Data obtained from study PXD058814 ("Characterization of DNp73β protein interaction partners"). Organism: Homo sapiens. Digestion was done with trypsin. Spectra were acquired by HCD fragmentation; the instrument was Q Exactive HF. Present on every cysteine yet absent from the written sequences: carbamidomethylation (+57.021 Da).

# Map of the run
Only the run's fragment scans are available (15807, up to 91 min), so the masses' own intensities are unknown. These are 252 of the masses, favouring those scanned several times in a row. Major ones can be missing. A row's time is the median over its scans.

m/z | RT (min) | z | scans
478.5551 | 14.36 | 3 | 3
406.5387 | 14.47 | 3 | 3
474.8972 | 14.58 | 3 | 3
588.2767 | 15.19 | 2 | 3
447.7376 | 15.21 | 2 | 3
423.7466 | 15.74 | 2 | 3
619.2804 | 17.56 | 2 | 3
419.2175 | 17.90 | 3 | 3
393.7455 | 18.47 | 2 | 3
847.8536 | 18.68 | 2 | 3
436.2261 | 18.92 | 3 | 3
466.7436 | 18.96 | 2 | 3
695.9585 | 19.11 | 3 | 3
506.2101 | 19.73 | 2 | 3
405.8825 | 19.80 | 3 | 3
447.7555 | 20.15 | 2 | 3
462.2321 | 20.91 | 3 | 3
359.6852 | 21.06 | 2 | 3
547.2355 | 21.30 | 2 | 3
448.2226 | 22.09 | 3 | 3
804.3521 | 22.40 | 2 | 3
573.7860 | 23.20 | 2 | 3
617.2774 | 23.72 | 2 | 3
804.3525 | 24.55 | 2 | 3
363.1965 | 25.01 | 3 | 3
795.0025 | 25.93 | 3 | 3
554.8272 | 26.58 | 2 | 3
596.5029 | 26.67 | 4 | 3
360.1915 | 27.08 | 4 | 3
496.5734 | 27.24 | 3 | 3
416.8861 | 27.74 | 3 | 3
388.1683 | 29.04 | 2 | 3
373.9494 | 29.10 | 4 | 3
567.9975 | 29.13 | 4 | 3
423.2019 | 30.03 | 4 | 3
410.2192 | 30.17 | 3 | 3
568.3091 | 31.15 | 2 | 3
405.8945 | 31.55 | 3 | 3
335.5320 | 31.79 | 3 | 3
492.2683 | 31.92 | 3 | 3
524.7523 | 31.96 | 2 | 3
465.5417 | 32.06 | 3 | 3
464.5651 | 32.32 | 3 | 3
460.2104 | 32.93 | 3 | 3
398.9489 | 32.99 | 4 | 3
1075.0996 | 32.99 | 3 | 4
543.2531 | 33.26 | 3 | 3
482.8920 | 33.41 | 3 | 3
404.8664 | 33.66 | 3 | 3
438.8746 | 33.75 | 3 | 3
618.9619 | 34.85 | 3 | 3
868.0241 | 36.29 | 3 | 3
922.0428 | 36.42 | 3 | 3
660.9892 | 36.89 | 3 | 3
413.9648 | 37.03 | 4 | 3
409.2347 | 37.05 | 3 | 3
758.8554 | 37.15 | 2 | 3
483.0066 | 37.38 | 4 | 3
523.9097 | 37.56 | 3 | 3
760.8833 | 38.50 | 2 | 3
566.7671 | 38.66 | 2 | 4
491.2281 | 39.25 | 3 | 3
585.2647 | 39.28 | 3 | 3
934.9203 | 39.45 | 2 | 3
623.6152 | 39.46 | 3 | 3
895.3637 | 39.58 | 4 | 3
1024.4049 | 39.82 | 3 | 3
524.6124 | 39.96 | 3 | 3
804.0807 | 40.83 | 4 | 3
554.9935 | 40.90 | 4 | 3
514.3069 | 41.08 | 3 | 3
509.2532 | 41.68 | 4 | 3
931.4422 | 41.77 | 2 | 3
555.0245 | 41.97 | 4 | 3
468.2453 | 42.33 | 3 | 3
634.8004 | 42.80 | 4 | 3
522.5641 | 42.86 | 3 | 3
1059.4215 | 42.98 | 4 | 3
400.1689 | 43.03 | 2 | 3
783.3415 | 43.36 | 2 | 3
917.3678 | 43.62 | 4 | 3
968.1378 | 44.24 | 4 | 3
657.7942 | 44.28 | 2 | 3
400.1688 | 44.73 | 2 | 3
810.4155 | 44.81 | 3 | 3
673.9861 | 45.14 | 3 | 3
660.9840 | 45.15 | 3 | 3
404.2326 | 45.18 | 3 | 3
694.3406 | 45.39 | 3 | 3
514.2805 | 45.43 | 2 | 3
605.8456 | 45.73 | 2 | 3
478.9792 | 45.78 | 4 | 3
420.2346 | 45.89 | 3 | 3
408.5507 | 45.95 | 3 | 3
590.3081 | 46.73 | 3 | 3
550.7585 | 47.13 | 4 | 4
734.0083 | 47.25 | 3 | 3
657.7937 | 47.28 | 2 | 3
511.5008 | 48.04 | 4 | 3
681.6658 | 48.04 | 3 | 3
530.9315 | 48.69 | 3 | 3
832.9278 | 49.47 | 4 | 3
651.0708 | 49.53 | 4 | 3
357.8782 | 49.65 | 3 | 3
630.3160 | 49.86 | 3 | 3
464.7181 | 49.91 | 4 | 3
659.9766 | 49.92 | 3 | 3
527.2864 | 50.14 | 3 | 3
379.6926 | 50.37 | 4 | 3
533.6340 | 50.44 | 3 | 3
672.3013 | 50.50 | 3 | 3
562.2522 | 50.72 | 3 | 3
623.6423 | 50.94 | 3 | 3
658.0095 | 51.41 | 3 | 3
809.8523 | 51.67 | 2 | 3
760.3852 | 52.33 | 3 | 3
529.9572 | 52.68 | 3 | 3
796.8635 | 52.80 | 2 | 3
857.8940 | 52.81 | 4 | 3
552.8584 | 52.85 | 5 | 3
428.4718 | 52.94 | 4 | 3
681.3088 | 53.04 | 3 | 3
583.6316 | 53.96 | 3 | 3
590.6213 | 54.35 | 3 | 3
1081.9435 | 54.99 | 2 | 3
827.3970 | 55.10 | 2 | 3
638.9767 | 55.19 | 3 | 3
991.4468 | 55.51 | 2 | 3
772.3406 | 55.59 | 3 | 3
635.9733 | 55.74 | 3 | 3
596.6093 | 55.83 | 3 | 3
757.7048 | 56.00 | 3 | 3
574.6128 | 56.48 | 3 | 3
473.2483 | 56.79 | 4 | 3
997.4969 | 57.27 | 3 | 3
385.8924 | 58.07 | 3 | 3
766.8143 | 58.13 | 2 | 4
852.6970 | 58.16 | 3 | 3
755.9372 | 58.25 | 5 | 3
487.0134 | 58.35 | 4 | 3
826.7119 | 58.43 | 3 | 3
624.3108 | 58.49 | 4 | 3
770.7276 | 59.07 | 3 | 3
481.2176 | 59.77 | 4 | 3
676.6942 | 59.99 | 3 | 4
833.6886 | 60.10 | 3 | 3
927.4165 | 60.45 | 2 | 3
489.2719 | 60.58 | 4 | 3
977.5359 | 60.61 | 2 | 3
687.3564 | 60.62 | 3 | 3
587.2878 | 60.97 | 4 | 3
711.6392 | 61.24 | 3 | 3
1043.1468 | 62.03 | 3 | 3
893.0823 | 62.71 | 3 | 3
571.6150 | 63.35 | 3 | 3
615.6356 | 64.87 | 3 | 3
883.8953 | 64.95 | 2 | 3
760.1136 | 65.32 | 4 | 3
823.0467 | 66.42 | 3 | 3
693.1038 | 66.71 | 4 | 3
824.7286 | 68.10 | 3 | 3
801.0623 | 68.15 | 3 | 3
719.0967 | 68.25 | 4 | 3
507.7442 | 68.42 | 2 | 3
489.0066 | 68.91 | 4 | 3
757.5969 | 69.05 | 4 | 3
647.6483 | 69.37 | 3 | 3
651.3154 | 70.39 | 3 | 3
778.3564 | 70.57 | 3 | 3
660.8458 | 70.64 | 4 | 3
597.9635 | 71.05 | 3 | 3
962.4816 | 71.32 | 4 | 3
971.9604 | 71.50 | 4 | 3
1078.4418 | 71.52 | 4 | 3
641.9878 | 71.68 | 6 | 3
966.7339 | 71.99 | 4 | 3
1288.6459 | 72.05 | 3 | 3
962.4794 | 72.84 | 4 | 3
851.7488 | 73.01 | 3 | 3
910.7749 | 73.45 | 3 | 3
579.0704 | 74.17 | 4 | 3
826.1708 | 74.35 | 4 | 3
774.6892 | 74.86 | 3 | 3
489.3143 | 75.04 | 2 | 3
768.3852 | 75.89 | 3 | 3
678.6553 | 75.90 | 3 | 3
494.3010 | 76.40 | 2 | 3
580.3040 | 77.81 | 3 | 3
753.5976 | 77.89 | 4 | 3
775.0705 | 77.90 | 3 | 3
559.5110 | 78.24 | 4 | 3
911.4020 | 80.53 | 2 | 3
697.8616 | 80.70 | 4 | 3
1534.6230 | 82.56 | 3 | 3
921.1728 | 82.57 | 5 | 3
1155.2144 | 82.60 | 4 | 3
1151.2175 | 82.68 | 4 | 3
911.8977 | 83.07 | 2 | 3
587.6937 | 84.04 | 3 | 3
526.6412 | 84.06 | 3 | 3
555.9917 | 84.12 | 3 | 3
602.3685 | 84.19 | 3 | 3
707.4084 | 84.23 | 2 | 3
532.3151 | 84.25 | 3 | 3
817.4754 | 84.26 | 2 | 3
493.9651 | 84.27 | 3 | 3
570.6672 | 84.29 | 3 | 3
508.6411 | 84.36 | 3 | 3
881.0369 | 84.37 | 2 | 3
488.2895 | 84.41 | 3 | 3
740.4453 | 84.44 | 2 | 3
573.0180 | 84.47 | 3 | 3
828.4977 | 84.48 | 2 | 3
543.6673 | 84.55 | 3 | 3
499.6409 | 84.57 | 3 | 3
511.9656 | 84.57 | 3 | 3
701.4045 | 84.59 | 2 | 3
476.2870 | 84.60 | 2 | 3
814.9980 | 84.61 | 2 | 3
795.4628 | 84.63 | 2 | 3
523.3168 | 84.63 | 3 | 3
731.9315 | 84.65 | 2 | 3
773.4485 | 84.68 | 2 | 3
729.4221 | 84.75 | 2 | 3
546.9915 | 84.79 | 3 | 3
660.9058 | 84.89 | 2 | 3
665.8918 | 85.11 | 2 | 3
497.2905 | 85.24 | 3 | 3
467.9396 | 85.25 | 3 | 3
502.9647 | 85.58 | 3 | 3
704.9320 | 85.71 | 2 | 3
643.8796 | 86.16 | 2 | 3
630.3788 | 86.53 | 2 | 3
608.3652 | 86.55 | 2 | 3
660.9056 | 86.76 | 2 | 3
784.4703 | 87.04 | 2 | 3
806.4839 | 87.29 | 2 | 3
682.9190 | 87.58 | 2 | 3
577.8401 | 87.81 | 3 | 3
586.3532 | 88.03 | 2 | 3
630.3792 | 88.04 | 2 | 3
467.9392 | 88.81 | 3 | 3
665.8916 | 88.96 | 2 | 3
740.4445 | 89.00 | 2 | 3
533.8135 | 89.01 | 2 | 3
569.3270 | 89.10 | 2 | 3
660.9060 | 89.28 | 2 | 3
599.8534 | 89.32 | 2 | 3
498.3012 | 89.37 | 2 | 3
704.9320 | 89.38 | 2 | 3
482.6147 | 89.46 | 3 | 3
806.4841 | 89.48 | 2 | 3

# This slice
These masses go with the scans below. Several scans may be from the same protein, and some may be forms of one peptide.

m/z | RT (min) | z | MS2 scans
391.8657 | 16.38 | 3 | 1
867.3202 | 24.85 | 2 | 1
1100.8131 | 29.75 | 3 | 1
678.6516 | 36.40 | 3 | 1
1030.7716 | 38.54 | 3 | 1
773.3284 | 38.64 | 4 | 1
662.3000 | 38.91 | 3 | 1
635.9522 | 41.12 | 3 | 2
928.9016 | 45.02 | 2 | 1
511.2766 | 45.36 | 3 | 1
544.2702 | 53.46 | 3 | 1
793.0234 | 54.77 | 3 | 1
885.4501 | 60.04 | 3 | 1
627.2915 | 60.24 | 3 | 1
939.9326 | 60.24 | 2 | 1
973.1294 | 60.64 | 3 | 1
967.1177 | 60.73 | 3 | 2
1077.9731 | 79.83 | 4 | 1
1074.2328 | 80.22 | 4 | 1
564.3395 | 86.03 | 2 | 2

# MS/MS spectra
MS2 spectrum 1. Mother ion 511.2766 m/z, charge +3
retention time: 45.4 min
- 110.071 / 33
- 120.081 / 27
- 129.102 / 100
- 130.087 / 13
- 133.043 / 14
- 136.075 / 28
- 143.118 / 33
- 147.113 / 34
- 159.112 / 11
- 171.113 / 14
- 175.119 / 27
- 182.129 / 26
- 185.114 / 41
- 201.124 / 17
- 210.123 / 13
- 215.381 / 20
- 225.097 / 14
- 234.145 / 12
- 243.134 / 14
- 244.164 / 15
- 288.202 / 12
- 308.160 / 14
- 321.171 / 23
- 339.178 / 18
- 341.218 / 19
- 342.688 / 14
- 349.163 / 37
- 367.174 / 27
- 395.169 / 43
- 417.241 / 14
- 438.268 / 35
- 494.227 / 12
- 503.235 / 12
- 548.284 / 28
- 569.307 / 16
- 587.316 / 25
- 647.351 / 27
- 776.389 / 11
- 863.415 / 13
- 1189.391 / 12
Candidate peptides:
* GLAKPTTSEVMLER	0.99
From: NUAK family SNF1-like kinase 1 (NUAK1, O60285)
Ion assignments: 143.12 -> a2 | 171.11 -> b2 | 175.12 -> y1 | 417.24 -> y3 | 548.28 -> y4 | 647.35 -> y5 | 776.39 -> y6 | 863.42 -> y7

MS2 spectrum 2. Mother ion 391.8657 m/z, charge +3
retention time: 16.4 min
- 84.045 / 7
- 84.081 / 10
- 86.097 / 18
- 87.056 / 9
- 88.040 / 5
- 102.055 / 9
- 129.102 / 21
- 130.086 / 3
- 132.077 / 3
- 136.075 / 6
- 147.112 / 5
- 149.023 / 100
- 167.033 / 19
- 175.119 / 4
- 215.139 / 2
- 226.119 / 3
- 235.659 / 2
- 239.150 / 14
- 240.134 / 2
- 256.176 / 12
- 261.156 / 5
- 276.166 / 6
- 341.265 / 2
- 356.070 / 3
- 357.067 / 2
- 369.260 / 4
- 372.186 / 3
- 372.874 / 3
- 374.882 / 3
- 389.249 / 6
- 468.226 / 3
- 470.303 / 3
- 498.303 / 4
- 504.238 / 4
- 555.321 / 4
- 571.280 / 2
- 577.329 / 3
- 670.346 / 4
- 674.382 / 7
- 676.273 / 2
Candidate peptides:
* VRIEGDNENK	0.99
From: RNA-binding protein FXR1 (FXR1, P51114)
Ion assignments: 84.05 -> imm E-H2O | 84.08 -> imm K-NH3 | 86.10 -> imm L/I | 87.06 -> imm N | 88.04 -> imm D | 102.06 -> imm E | 129.10 -> y1-H2O | 130.09 -> y1-NH3 | 147.11 -> y1 | 239.15 -> b2-NH3 | 256.18 -> b2 | 261.16 -> y2 | 341.27 -> a3 | 369.26 -> b3 | 372.19 -> y3-H2O | 498.30 -> b4 | 504.24 -> y4 | 555.32 -> b5 | 670.35 -> b6

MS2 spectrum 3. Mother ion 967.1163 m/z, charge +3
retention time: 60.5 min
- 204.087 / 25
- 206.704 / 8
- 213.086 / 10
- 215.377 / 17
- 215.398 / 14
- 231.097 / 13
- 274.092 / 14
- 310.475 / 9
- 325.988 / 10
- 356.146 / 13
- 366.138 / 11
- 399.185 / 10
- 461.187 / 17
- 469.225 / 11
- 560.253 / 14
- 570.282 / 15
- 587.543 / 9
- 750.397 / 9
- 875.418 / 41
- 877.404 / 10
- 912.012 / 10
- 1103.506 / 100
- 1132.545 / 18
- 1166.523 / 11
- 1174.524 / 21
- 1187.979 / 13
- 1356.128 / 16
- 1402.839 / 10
Candidate peptides:
* ETTEVPEELTPTPTEAAPMPETSEGAGK	0.60
From: Collagen alpha-1(V) chain (COL5A1, P20908), if the peptide is right
Ion assignments: 213.09 -> b2-H2O | 231.10 -> b2 | 356.15 -> int. PEE | 399.19 -> int. PTEA | 461.19 -> b4 | 469.23 -> int. PEEL | 560.25 -> b5 | 875.42 -> y9 | 877.40 -> y18-NH3++ | 1103.51 -> y11 | 1174.52 -> y12

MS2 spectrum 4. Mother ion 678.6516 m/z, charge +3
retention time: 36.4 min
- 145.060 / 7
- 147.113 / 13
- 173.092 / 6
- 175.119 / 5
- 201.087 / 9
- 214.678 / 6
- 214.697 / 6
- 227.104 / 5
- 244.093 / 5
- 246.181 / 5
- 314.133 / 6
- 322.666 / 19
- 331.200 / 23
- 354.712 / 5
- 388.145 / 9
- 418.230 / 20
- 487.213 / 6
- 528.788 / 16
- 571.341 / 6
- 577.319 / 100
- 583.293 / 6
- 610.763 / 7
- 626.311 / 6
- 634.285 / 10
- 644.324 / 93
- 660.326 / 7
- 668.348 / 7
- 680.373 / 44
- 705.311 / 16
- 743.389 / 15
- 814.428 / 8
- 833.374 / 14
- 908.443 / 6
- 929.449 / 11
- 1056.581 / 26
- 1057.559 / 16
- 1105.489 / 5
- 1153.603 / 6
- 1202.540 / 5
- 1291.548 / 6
Candidate peptides:
* KENDFAQSGQDAVPESPSK	0.99
From: NUAK family SNF1-like kinase 1 (NUAK1, O60285)
Ion assignments: 145.06 -> int. SG | 147.11 -> y1 | 227.10 -> int. PE | 244.09 -> int. EN | 314.13 -> int. PES | 322.67 -> y6++ | 331.20 -> y3 | 388.15 -> int. SGQD | 418.23 -> y4 | 487.21 -> b4 | 610.76 -> b11++ | 626.31 -> y6-H2O | 634.29 -> b5 | 644.32 -> y6 | 705.31 -> b6 | 743.39 -> y7 | 814.43 -> y8 | 833.37 -> b7 | 929.45 -> y9 | 1105.49 -> b10 | 1291.55 -> b12

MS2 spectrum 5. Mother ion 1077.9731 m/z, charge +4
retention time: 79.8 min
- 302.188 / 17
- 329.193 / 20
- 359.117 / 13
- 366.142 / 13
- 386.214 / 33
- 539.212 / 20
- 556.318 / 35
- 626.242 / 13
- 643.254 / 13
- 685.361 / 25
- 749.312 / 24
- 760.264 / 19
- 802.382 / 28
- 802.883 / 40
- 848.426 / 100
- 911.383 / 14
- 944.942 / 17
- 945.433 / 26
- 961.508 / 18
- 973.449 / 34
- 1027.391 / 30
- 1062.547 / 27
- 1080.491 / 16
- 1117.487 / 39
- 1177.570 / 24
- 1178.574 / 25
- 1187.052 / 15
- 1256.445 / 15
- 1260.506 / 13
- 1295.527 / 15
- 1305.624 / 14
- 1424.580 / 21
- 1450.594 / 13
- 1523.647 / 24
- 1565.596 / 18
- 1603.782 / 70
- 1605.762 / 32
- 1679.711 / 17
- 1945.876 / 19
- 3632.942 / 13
Candidate peptides:
* NLDENYYDPYYDPTSSPSEIGPGMP[Oxidation]ANQDTIYEGIGGPR	0.45
* NLDENYYDPYYDPTSSPSEIGPGM[Oxidation]PANQDTIYEGIGGPR	0.45
These differ only in where the modification sits.
From: Collagen alpha-1(V) chain (COL5A1, P20908)
Ion assignments for the leading candidate: 329.19 -> y3 | 359.12 -> int. DEN | 386.21 -> y4 | 539.21 -> int. YYDP | 556.32 -> y6 | 685.36 -> y7 | 749.31 -> b6 | 802.38 -> y15++ | 802.88 -> y15++ iso1 | 848.43 -> y8 | 944.94 -> y18++ | 961.51 -> y9 | 973.45 -> y19++ | 1027.39 -> b8 | 1062.55 -> y10 | 1177.57 -> y11 | 1178.57 -> y11 iso1 | 1305.62 -> y12 | 1450.59 -> b11 | 1565.60 -> b12 | 1603.78 -> y15 | 1945.88 -> y19

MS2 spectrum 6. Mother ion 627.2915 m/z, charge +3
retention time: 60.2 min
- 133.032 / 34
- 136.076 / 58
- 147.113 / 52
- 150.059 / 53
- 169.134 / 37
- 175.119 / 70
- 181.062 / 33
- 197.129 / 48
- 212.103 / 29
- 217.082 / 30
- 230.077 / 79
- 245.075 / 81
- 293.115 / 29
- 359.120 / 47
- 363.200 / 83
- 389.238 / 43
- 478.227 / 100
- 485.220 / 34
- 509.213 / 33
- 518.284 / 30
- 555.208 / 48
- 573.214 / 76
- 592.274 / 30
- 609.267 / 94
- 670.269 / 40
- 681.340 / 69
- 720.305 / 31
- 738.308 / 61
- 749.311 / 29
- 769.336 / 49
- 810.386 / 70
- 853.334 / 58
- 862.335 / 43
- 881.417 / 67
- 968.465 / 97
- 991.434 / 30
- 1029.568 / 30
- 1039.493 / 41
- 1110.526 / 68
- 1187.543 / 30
Candidate peptides:
* NDEVDPVAASAEYELEK at M+1	0.99
From: Neurabin-1 (PPP1R9A, Q9ULJ8)
Ion assignments: 136.08 -> imm Y | 147.11 -> y1 | 169.13 -> int. PV-CO | 197.13 -> int. PV | 217.08 -> int. DE-CO | 230.08 -> b2 | 245.08 -> int. DE | 293.12 -> int. EY | 359.12 -> b3 | 389.24 -> y3 | 518.28 -> y4 | 555.21 -> b5-H2O | 573.21 -> b5 | 670.27 -> b6 | 681.34 -> y5 | 769.34 -> b7 | 810.39 -> y6 | 881.42 -> y7 | 968.47 -> y8 | 1039.49 -> y9 | 1110.53 -> y10

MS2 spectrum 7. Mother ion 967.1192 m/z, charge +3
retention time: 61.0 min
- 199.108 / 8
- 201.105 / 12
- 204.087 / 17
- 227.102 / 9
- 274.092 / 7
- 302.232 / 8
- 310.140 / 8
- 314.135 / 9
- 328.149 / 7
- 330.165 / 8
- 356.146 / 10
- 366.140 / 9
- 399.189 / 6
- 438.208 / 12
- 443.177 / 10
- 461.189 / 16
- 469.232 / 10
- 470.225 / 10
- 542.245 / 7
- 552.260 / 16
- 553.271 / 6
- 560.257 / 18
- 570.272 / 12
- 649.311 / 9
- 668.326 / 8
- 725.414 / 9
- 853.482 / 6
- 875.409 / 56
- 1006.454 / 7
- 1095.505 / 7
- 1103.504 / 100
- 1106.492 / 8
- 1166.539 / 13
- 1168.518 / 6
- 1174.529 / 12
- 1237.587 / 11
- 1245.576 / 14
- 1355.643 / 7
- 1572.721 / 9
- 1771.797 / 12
Candidate peptides:
* ETTEVPEELTPTPTEAAPMPETSEGAGK	0.90
From: Collagen alpha-1(V) chain (COL5A1, P20908)
Ion assignments: 199.11 -> int. TP | 227.10 -> int. PE | 310.14 -> int. PTE-H2O | 314.14 -> b3-H2O | 328.15 -> int. PTE | 330.17 -> int. TEV | 356.15 -> int. PEE | 399.19 -> int. PTEA | 438.21 -> y9++ | 443.18 -> b4-H2O | 461.19 -> b4 | 469.23 -> int. PEEL | 470.23 -> int. PTEAA | 542.25 -> b5-H2O | 552.26 -> y11++ | 560.26 -> b5 | 649.31 -> y7 | 875.41 -> y9 | 1006.45 -> y10 | 1103.50 -> y11 | 1174.53 -> y12 | 1245.58 -> y13 | 1572.72 -> y16

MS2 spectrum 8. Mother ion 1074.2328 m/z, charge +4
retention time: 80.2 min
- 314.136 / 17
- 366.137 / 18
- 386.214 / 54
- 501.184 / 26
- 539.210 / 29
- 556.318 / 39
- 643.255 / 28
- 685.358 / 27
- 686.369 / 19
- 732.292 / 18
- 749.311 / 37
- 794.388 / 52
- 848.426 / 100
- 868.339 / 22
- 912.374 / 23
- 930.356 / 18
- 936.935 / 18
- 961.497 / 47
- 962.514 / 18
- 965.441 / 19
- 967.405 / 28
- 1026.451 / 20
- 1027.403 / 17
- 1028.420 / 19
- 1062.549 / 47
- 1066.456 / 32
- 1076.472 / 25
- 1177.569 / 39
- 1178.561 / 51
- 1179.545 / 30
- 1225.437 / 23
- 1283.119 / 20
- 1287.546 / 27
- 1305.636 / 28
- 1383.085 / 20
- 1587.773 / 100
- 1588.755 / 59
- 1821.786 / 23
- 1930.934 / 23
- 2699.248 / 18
Candidate peptides:
* NLDENYYDPYYDPTSSPSEIGPGMPANQDTIYEGIGGPR at M+1	0.90
From: Collagen alpha-1(V) chain (COL5A1, P20908)
Ion assignments: 314.14 -> int. DPT | 386.21 -> y4 | 539.21 -> int. YYDP | 556.32 -> y6 | 685.36 -> y7 | 732.29 -> b6-NH3 | 749.31 -> b6 | 794.39 -> y15++ | 848.43 -> y8 | 912.37 -> b7 | 936.94 -> y18++ | 961.50 -> y9 | 965.44 -> y19++ | 1027.40 -> b8 | 1062.55 -> y10 | 1177.57 -> y11 | 1178.56 -> y23++ | 1305.64 -> y12 | 1587.77 -> y15

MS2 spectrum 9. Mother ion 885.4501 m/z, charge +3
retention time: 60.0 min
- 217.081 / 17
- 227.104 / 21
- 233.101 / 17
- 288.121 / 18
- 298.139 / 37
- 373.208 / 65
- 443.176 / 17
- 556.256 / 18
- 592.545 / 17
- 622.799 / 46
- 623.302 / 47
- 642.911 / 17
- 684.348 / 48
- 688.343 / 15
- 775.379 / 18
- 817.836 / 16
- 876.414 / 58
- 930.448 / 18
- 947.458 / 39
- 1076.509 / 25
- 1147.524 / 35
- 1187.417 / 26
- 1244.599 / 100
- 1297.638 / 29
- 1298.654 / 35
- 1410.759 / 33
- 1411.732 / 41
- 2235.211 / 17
Candidate peptides:
* GVSEAAVLKPSEELPAEATSSVEPEK	0.90
From: SR-related and CTD-associated factor 4 (SCAF4, O95104)
Ion assignments: 217.08 -> int. SE | 298.14 -> int. PAE | 373.21 -> y3 | 443.18 -> int. PSEE | 556.26 -> int. PSEEL | 622.80 -> y12++ | 623.30 -> y12++ iso1 | 688.34 -> y6 | 775.38 -> y7 | 876.41 -> y8 | 930.45 -> y9-NH3 | 947.46 -> y9 | 1076.51 -> y10 | 1147.52 -> y11 | 1244.60 -> y12 | 1297.64 -> b13 | 1410.76 -> b14

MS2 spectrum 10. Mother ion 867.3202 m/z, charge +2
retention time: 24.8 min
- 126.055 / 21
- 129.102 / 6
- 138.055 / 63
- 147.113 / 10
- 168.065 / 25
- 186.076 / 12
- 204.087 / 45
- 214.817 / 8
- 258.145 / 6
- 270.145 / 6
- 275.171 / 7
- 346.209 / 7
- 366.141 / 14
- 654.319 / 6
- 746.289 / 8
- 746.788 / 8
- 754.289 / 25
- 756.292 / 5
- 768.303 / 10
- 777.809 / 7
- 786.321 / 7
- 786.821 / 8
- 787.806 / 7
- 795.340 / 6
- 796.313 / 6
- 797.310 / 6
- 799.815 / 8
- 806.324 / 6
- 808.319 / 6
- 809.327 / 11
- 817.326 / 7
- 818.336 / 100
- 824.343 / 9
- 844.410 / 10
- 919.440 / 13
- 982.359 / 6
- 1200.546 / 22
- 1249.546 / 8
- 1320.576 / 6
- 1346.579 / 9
Candidate peptides: unknown

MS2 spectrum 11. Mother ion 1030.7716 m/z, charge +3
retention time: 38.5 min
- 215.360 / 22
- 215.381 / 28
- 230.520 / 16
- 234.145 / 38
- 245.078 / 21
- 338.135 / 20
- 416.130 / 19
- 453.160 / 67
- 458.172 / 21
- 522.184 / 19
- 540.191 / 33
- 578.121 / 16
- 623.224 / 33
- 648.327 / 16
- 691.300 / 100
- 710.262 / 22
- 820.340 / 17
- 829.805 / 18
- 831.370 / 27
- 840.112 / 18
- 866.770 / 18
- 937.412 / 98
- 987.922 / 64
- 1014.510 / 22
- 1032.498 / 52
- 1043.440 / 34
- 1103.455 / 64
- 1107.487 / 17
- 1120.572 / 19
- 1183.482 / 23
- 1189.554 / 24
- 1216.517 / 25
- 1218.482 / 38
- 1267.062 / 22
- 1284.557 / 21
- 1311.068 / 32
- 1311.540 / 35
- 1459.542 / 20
Candidate peptides:
* EPEDSTSNQQTPDSIDKDGPEEPCAESK	0.90
From: Neurabin-1 (PPP1R9A, Q9ULJ8)
Ion assignments: 234.15 -> y2 | 338.14 -> b3-H2O | 453.16 -> b4-H2O | 540.19 -> b5-H2O | 691.30 -> y6 | 820.34 -> y7 | 831.37 -> y15++ | 937.41 -> y17++ | 987.92 -> y18++ | 1043.44 -> y19-NH3++ | 1103.46 -> y10 | 1216.52 -> y22++ | 1218.48 -> y11

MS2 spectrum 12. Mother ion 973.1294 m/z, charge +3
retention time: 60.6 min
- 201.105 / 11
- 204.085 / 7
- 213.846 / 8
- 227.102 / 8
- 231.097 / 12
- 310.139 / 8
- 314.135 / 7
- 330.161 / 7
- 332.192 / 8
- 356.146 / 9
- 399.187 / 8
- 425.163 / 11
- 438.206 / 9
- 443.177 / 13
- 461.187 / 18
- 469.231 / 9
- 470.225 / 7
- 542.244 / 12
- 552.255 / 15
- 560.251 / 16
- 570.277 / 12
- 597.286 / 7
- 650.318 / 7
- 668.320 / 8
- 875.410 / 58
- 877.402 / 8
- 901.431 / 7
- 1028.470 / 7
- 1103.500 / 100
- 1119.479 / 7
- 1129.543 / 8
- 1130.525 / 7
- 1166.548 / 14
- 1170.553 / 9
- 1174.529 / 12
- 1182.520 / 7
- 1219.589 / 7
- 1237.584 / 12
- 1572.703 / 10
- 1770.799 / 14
Candidate peptides:
* ETTEVPEELTP[Oxidation]TPTEAAPMPETSEGAGK at M+2	0.50
* ETTEVP[Oxidation]EELTPTPTEAAPMPETSEGAGK at M+2	0.20
* ETTEVPEELTPTP[Oxidation]TEAAPMPETSEGAGK at M+2	0.15
These differ only in where the modification sits.
From: Collagen alpha-1(V) chain (COL5A1, P20908)
Ion assignments for the leading candidate: 227.10 -> int. PE | 231.10 -> b2 | 314.14 -> b3-H2O | 332.19 -> y4 | 356.15 -> int. PEE | 399.19 -> int. PTEA | 438.21 -> y9++ | 443.18 -> b4-H2O | 461.19 -> b4 | 469.23 -> int. PEEL | 470.23 -> int. PTEAA | 542.24 -> b5-H2O | 552.26 -> y11++ | 560.25 -> b5 | 570.28 -> int. PEELT | 875.41 -> y9 | 1028.47 -> b9 | 1103.50 -> y11 | 1129.54 -> b10 | 1174.53 -> y12 | 1572.70 -> y16

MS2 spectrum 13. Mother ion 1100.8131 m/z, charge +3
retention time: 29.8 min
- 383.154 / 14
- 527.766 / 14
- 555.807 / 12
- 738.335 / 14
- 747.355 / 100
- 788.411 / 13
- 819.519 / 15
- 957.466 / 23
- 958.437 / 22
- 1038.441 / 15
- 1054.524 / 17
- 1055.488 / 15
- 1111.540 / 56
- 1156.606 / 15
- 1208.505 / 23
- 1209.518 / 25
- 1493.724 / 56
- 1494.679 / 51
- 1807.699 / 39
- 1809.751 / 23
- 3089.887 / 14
Candidate peptides: unidentified

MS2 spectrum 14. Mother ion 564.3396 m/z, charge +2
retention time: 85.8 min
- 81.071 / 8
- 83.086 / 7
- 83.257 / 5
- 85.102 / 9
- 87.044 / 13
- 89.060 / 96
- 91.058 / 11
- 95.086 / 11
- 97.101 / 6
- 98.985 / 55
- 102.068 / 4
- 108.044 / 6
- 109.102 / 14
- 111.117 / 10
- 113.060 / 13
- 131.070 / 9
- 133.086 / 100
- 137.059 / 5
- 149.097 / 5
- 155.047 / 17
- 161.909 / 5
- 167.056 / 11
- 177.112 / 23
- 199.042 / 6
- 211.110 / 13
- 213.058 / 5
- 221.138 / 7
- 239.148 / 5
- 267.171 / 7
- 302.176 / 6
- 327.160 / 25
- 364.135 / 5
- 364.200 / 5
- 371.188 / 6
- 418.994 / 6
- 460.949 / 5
Candidate peptides: no confident match

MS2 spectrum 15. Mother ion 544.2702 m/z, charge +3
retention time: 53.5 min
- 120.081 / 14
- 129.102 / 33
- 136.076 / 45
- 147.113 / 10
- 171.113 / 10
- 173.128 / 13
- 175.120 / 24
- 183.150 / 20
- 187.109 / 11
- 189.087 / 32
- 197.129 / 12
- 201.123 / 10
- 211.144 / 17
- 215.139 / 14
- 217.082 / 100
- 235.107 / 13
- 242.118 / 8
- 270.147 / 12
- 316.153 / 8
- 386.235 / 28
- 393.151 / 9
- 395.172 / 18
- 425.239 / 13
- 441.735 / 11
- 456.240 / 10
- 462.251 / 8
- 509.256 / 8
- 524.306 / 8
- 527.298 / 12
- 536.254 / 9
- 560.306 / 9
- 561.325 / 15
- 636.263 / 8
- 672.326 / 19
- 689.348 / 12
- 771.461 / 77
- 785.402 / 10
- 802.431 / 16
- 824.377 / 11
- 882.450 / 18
Candidate peptides:
* DKNDYLPLYSSSTK	0.90
From: Zinc finger protein 148 (ZNF148, Q9UQR1)
Ion assignments: 129.10 -> y1-H2O | 136.08 -> imm Y | 147.11 -> y1 | 441.74 -> y8++ | 509.26 -> y5 | 636.26 -> b5 | 672.33 -> y6 | 785.40 -> y7 | 882.45 -> y8

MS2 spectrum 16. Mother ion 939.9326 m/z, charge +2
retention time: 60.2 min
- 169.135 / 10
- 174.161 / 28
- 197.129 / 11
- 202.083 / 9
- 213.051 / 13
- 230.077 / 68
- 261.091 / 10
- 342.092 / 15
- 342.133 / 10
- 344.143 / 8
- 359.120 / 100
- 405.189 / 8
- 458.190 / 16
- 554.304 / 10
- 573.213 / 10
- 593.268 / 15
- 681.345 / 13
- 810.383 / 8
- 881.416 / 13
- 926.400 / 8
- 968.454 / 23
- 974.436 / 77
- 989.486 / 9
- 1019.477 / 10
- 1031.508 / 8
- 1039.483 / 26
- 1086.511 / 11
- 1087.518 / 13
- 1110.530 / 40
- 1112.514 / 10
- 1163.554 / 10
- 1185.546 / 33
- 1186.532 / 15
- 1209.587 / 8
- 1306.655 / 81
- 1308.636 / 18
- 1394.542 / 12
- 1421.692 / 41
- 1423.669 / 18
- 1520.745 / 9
Candidate peptides:
* NDEVDPVAASAEYELEK	0.99
From: Neurabin-1 (PPP1R9A, Q9ULJ8)
Ion assignments: 169.14 -> int. PV-CO | 197.13 -> int. PV | 202.08 -> a2 | 213.05 -> b2-NH3 | 230.08 -> b2 | 342.09 -> b3-NH3 | 344.14 -> int. DEV | 359.12 -> b3 | 458.19 -> b4 | 573.21 -> b5 | 681.35 -> y5 | 810.38 -> y6 | 881.42 -> y7 | 968.45 -> y8 | 1039.48 -> y9 | 1110.53 -> y10 | 1209.59 -> y11 | 1306.66 -> y12 | 1421.69 -> y13 | 1520.75 -> y14

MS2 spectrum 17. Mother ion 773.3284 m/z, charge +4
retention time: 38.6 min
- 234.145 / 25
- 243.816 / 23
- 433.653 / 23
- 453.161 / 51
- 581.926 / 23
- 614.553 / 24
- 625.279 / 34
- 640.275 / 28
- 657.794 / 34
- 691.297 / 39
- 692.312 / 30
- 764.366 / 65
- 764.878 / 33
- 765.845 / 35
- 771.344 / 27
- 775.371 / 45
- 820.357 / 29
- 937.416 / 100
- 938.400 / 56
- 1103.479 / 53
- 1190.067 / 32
The same neutral mass as scan 11, at another charge and at about the same time. Shared peaks include that scan's y2, y7, y10 and y17++.
Candidate peptides:
* EPEDSTSNQQTPDSIDKDGPEEPCAESK	0.60
From: Neurabin-1 (PPP1R9A, Q9ULJ8), if the peptide is right
Ion assignments: 234.15 -> y2 | 453.16 -> b4-H2O | 625.28 -> y17+++ | 820.36 -> y7 | 937.42 -> y17++ | 1103.48 -> y10

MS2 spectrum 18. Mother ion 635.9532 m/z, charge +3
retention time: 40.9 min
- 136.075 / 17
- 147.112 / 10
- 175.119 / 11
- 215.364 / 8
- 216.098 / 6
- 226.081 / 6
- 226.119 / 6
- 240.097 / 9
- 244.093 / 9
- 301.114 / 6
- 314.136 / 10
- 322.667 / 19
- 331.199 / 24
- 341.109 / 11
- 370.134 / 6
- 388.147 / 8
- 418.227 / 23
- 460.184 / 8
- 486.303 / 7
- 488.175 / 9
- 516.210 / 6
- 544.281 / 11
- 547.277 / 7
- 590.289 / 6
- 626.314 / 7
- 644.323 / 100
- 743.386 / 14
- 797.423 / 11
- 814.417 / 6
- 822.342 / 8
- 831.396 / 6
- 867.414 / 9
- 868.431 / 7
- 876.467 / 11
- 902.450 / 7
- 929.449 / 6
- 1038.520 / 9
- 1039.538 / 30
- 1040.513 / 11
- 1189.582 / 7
Compared with scan 4, this peptide measures about 128.10 Da lighter. Recurring here: that scan's y1, y3, y4, y6, y6++, y7, y8 and y9.
Candidate peptides:
* ENDFAQSGQDAVPESPSK	0.99
From: NUAK family SNF1-like kinase 1 (NUAK1, O60285)
Ion assignments: 147.11 -> y1 | 216.10 -> a2 | 226.08 -> b2-H2O | 244.09 -> b2 | 301.11 -> int. GQD | 314.14 -> int. PES | 322.67 -> y6++ | 331.20 -> y3 | 341.11 -> b3-H2O | 388.15 -> int. SGQD | 418.23 -> y4 | 488.18 -> b4-H2O | 547.28 -> y5 | 626.31 -> y6-H2O | 644.32 -> y6 | 743.39 -> y7 | 814.42 -> y8 | 929.45 -> y9

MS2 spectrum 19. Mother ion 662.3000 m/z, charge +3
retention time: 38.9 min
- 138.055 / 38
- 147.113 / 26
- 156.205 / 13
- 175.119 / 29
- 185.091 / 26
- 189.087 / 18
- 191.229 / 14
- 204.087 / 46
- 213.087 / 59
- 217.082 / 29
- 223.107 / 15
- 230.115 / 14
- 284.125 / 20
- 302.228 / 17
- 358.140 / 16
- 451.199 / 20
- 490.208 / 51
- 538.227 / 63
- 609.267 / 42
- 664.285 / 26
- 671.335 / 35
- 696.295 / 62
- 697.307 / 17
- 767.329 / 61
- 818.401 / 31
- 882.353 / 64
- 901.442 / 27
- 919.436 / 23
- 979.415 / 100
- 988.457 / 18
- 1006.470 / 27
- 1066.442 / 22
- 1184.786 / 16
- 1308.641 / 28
Candidate peptides:
* KELAGGDFTSPDASASSCGK	0.99
From: Neurabin-1 (PPP1R9A, Q9ULJ8)
Ion assignments: 147.11 -> y1 | 185.09 -> int. SP | 189.09 -> int. TS | 213.09 -> int. PD | 284.13 -> int. PDA | 451.20 -> y4 | 490.21 -> y10++ | 538.23 -> y5 | 609.27 -> y6 | 671.34 -> b7 | 696.30 -> y7 | 767.33 -> y8 | 818.40 -> b8 | 882.35 -> y9 | 901.44 -> b9-H2O | 919.44 -> b9 | 979.42 -> y10 | 988.46 -> b10-H2O | 1006.47 -> b10 | 1066.44 -> y11

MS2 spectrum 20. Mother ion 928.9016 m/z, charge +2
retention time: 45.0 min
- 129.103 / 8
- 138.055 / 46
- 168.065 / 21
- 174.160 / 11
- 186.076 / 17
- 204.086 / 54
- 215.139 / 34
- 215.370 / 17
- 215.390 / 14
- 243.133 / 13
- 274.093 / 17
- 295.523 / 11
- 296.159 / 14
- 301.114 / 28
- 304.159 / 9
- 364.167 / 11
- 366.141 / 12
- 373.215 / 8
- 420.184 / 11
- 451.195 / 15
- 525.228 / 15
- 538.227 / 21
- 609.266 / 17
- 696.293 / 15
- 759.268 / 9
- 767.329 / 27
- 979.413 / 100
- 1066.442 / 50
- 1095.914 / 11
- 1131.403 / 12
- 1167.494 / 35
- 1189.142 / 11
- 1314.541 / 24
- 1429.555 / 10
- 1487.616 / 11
Compared with scan 19, the neutral mass is about 128.09 Da lighter. Recurring here: scan 19's y4, y5, y6, y7, y8, y10 and y11.
Candidate peptides:
* ELAGGDFTSPDASASSCGK	0.99
From: Neurabin-1 (PPP1R9A, Q9ULJ8)
Ion assignments: 129.10 -> y1-H2O | 215.14 -> a2 | 243.13 -> b2 | 296.16 -> b3-H2O | 301.11 -> int. AGGD | 364.17 -> y3 | 451.20 -> y4 | 525.23 -> b6-H2O | 538.23 -> y5 | 609.27 -> y6 | 696.29 -> y7 | 767.33 -> y8 | 979.41 -> y10 | 1066.44 -> y11 | 1167.49 -> y12 | 1314.54 -> y13

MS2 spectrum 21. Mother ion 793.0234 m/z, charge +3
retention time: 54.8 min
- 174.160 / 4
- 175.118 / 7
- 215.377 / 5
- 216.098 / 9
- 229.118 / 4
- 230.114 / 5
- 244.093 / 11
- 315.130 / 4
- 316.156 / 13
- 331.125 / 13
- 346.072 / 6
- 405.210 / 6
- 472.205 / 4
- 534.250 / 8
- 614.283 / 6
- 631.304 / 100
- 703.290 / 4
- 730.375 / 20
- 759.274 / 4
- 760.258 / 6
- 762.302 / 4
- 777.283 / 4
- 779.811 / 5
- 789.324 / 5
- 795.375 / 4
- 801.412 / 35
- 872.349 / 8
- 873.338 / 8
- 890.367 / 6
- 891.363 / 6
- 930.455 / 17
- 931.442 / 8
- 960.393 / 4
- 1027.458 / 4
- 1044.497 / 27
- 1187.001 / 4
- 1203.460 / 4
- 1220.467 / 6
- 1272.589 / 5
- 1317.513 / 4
Candidate peptides:
* QTSCQDGLSQDLNEAVPETER	0.99
From: Neurabin-1 (PPP1R9A, Q9ULJ8)
Ion assignments: 175.12 -> y1 | 216.10 -> int. SQ | 229.12 -> int. DL | 230.11 -> b2 | 244.09 -> int. QD | 315.13 -> int. NEA | 316.16 -> y5++ | 331.13 -> int. SQD | 405.21 -> y3 | 472.21 -> int. DLNE | 534.25 -> y4 | 614.28 -> y5-NH3 | 631.30 -> y5 | 730.38 -> y6 | 759.27 -> b7-H2O | 760.26 -> b7-NH3 | 777.28 -> b7 | 801.41 -> y7 | 872.35 -> b8-H2O | 873.34 -> b8-NH3 | 890.37 -> b8 | 891.36 -> b8 iso1 | 930.46 -> y8 | 1044.50 -> y9 | 1203.46 -> b11-NH3

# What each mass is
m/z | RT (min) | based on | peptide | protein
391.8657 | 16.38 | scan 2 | VRIEGDNENK | FXR1
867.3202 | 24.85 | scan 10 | unknown | -
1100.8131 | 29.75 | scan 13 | unknown | -
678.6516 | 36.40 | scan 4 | KENDFAQSGQDAVPESPSK | NUAK1
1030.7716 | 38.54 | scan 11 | EPEDSTSNQQTPDSIDKDGPEEPCAESK | PPP1R9A
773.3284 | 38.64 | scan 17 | EPEDSTSNQQTPDSIDKDGPEEPCAESK (uncertain) | PPP1R9A, if the peptide is right
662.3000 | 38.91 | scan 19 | KELAGGDFTSPDASASSCGK | PPP1R9A
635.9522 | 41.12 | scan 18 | ENDFAQSGQDAVPESPSK | NUAK1
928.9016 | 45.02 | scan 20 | ELAGGDFTSPDASASSCGK | PPP1R9A
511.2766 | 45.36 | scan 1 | GLAKPTTSEVMLER | NUAK1
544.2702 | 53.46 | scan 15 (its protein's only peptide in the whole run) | DKNDYLPLYSSSTK | ZNF148 (rests on one peptide)
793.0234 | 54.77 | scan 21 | QTSCQDGLSQDLNEAVPETER | PPP1R9A
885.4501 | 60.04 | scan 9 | GVSEAAVLKPSEELPAEATSSVEPEK | SCAF4
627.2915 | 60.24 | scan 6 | NDEVDPVAASAEYELEK at M+1 | PPP1R9A
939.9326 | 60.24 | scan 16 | NDEVDPVAASAEYELEK | PPP1R9A
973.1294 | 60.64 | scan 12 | ETTEVPEELTP[Oxidation]TPTEAAPMPETSEGAGK at M+2 (site uncertain) | COL5A1
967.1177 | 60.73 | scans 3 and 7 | ETTEVPEELTPTPTEAAPMPETSEGAGK | COL5A1
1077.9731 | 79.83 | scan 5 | NLDENYYDPYYDPTSSPSEIGPGMP[Oxidation]ANQDTIYEGIGGPR (site uncertain) | COL5A1
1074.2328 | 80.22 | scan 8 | NLDENYYDPYYDPTSSPSEIGPGMPANQDTIYEGIGGPR at M+1 | COL5A1
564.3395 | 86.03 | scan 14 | unknown | -

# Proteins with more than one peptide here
- Scans 1, 4 and 18: 3 peptides of NUAK family SNF1-like kinase 1 (NUAK1, O60285). These scans cover residues 351-364 and 373-391 of its 661 residues.
- Scans 5, 7, 8 and 12: 2 peptides of Collagen alpha-1(V) chain (COL5A1, P20908). These scans cover residues 302-329 and 411-449 of its 1838 residues. Scan 3 may belong here too.
- Scans 6, 11, 16, 19, 20 and 21: 5 peptides of Neurabin-1 (PPP1R9A, Q9ULJ8). These scans cover residues 302-329, 362-381, 479-495 and 857-877 of its 1098 residues. Scan 17 may belong here too.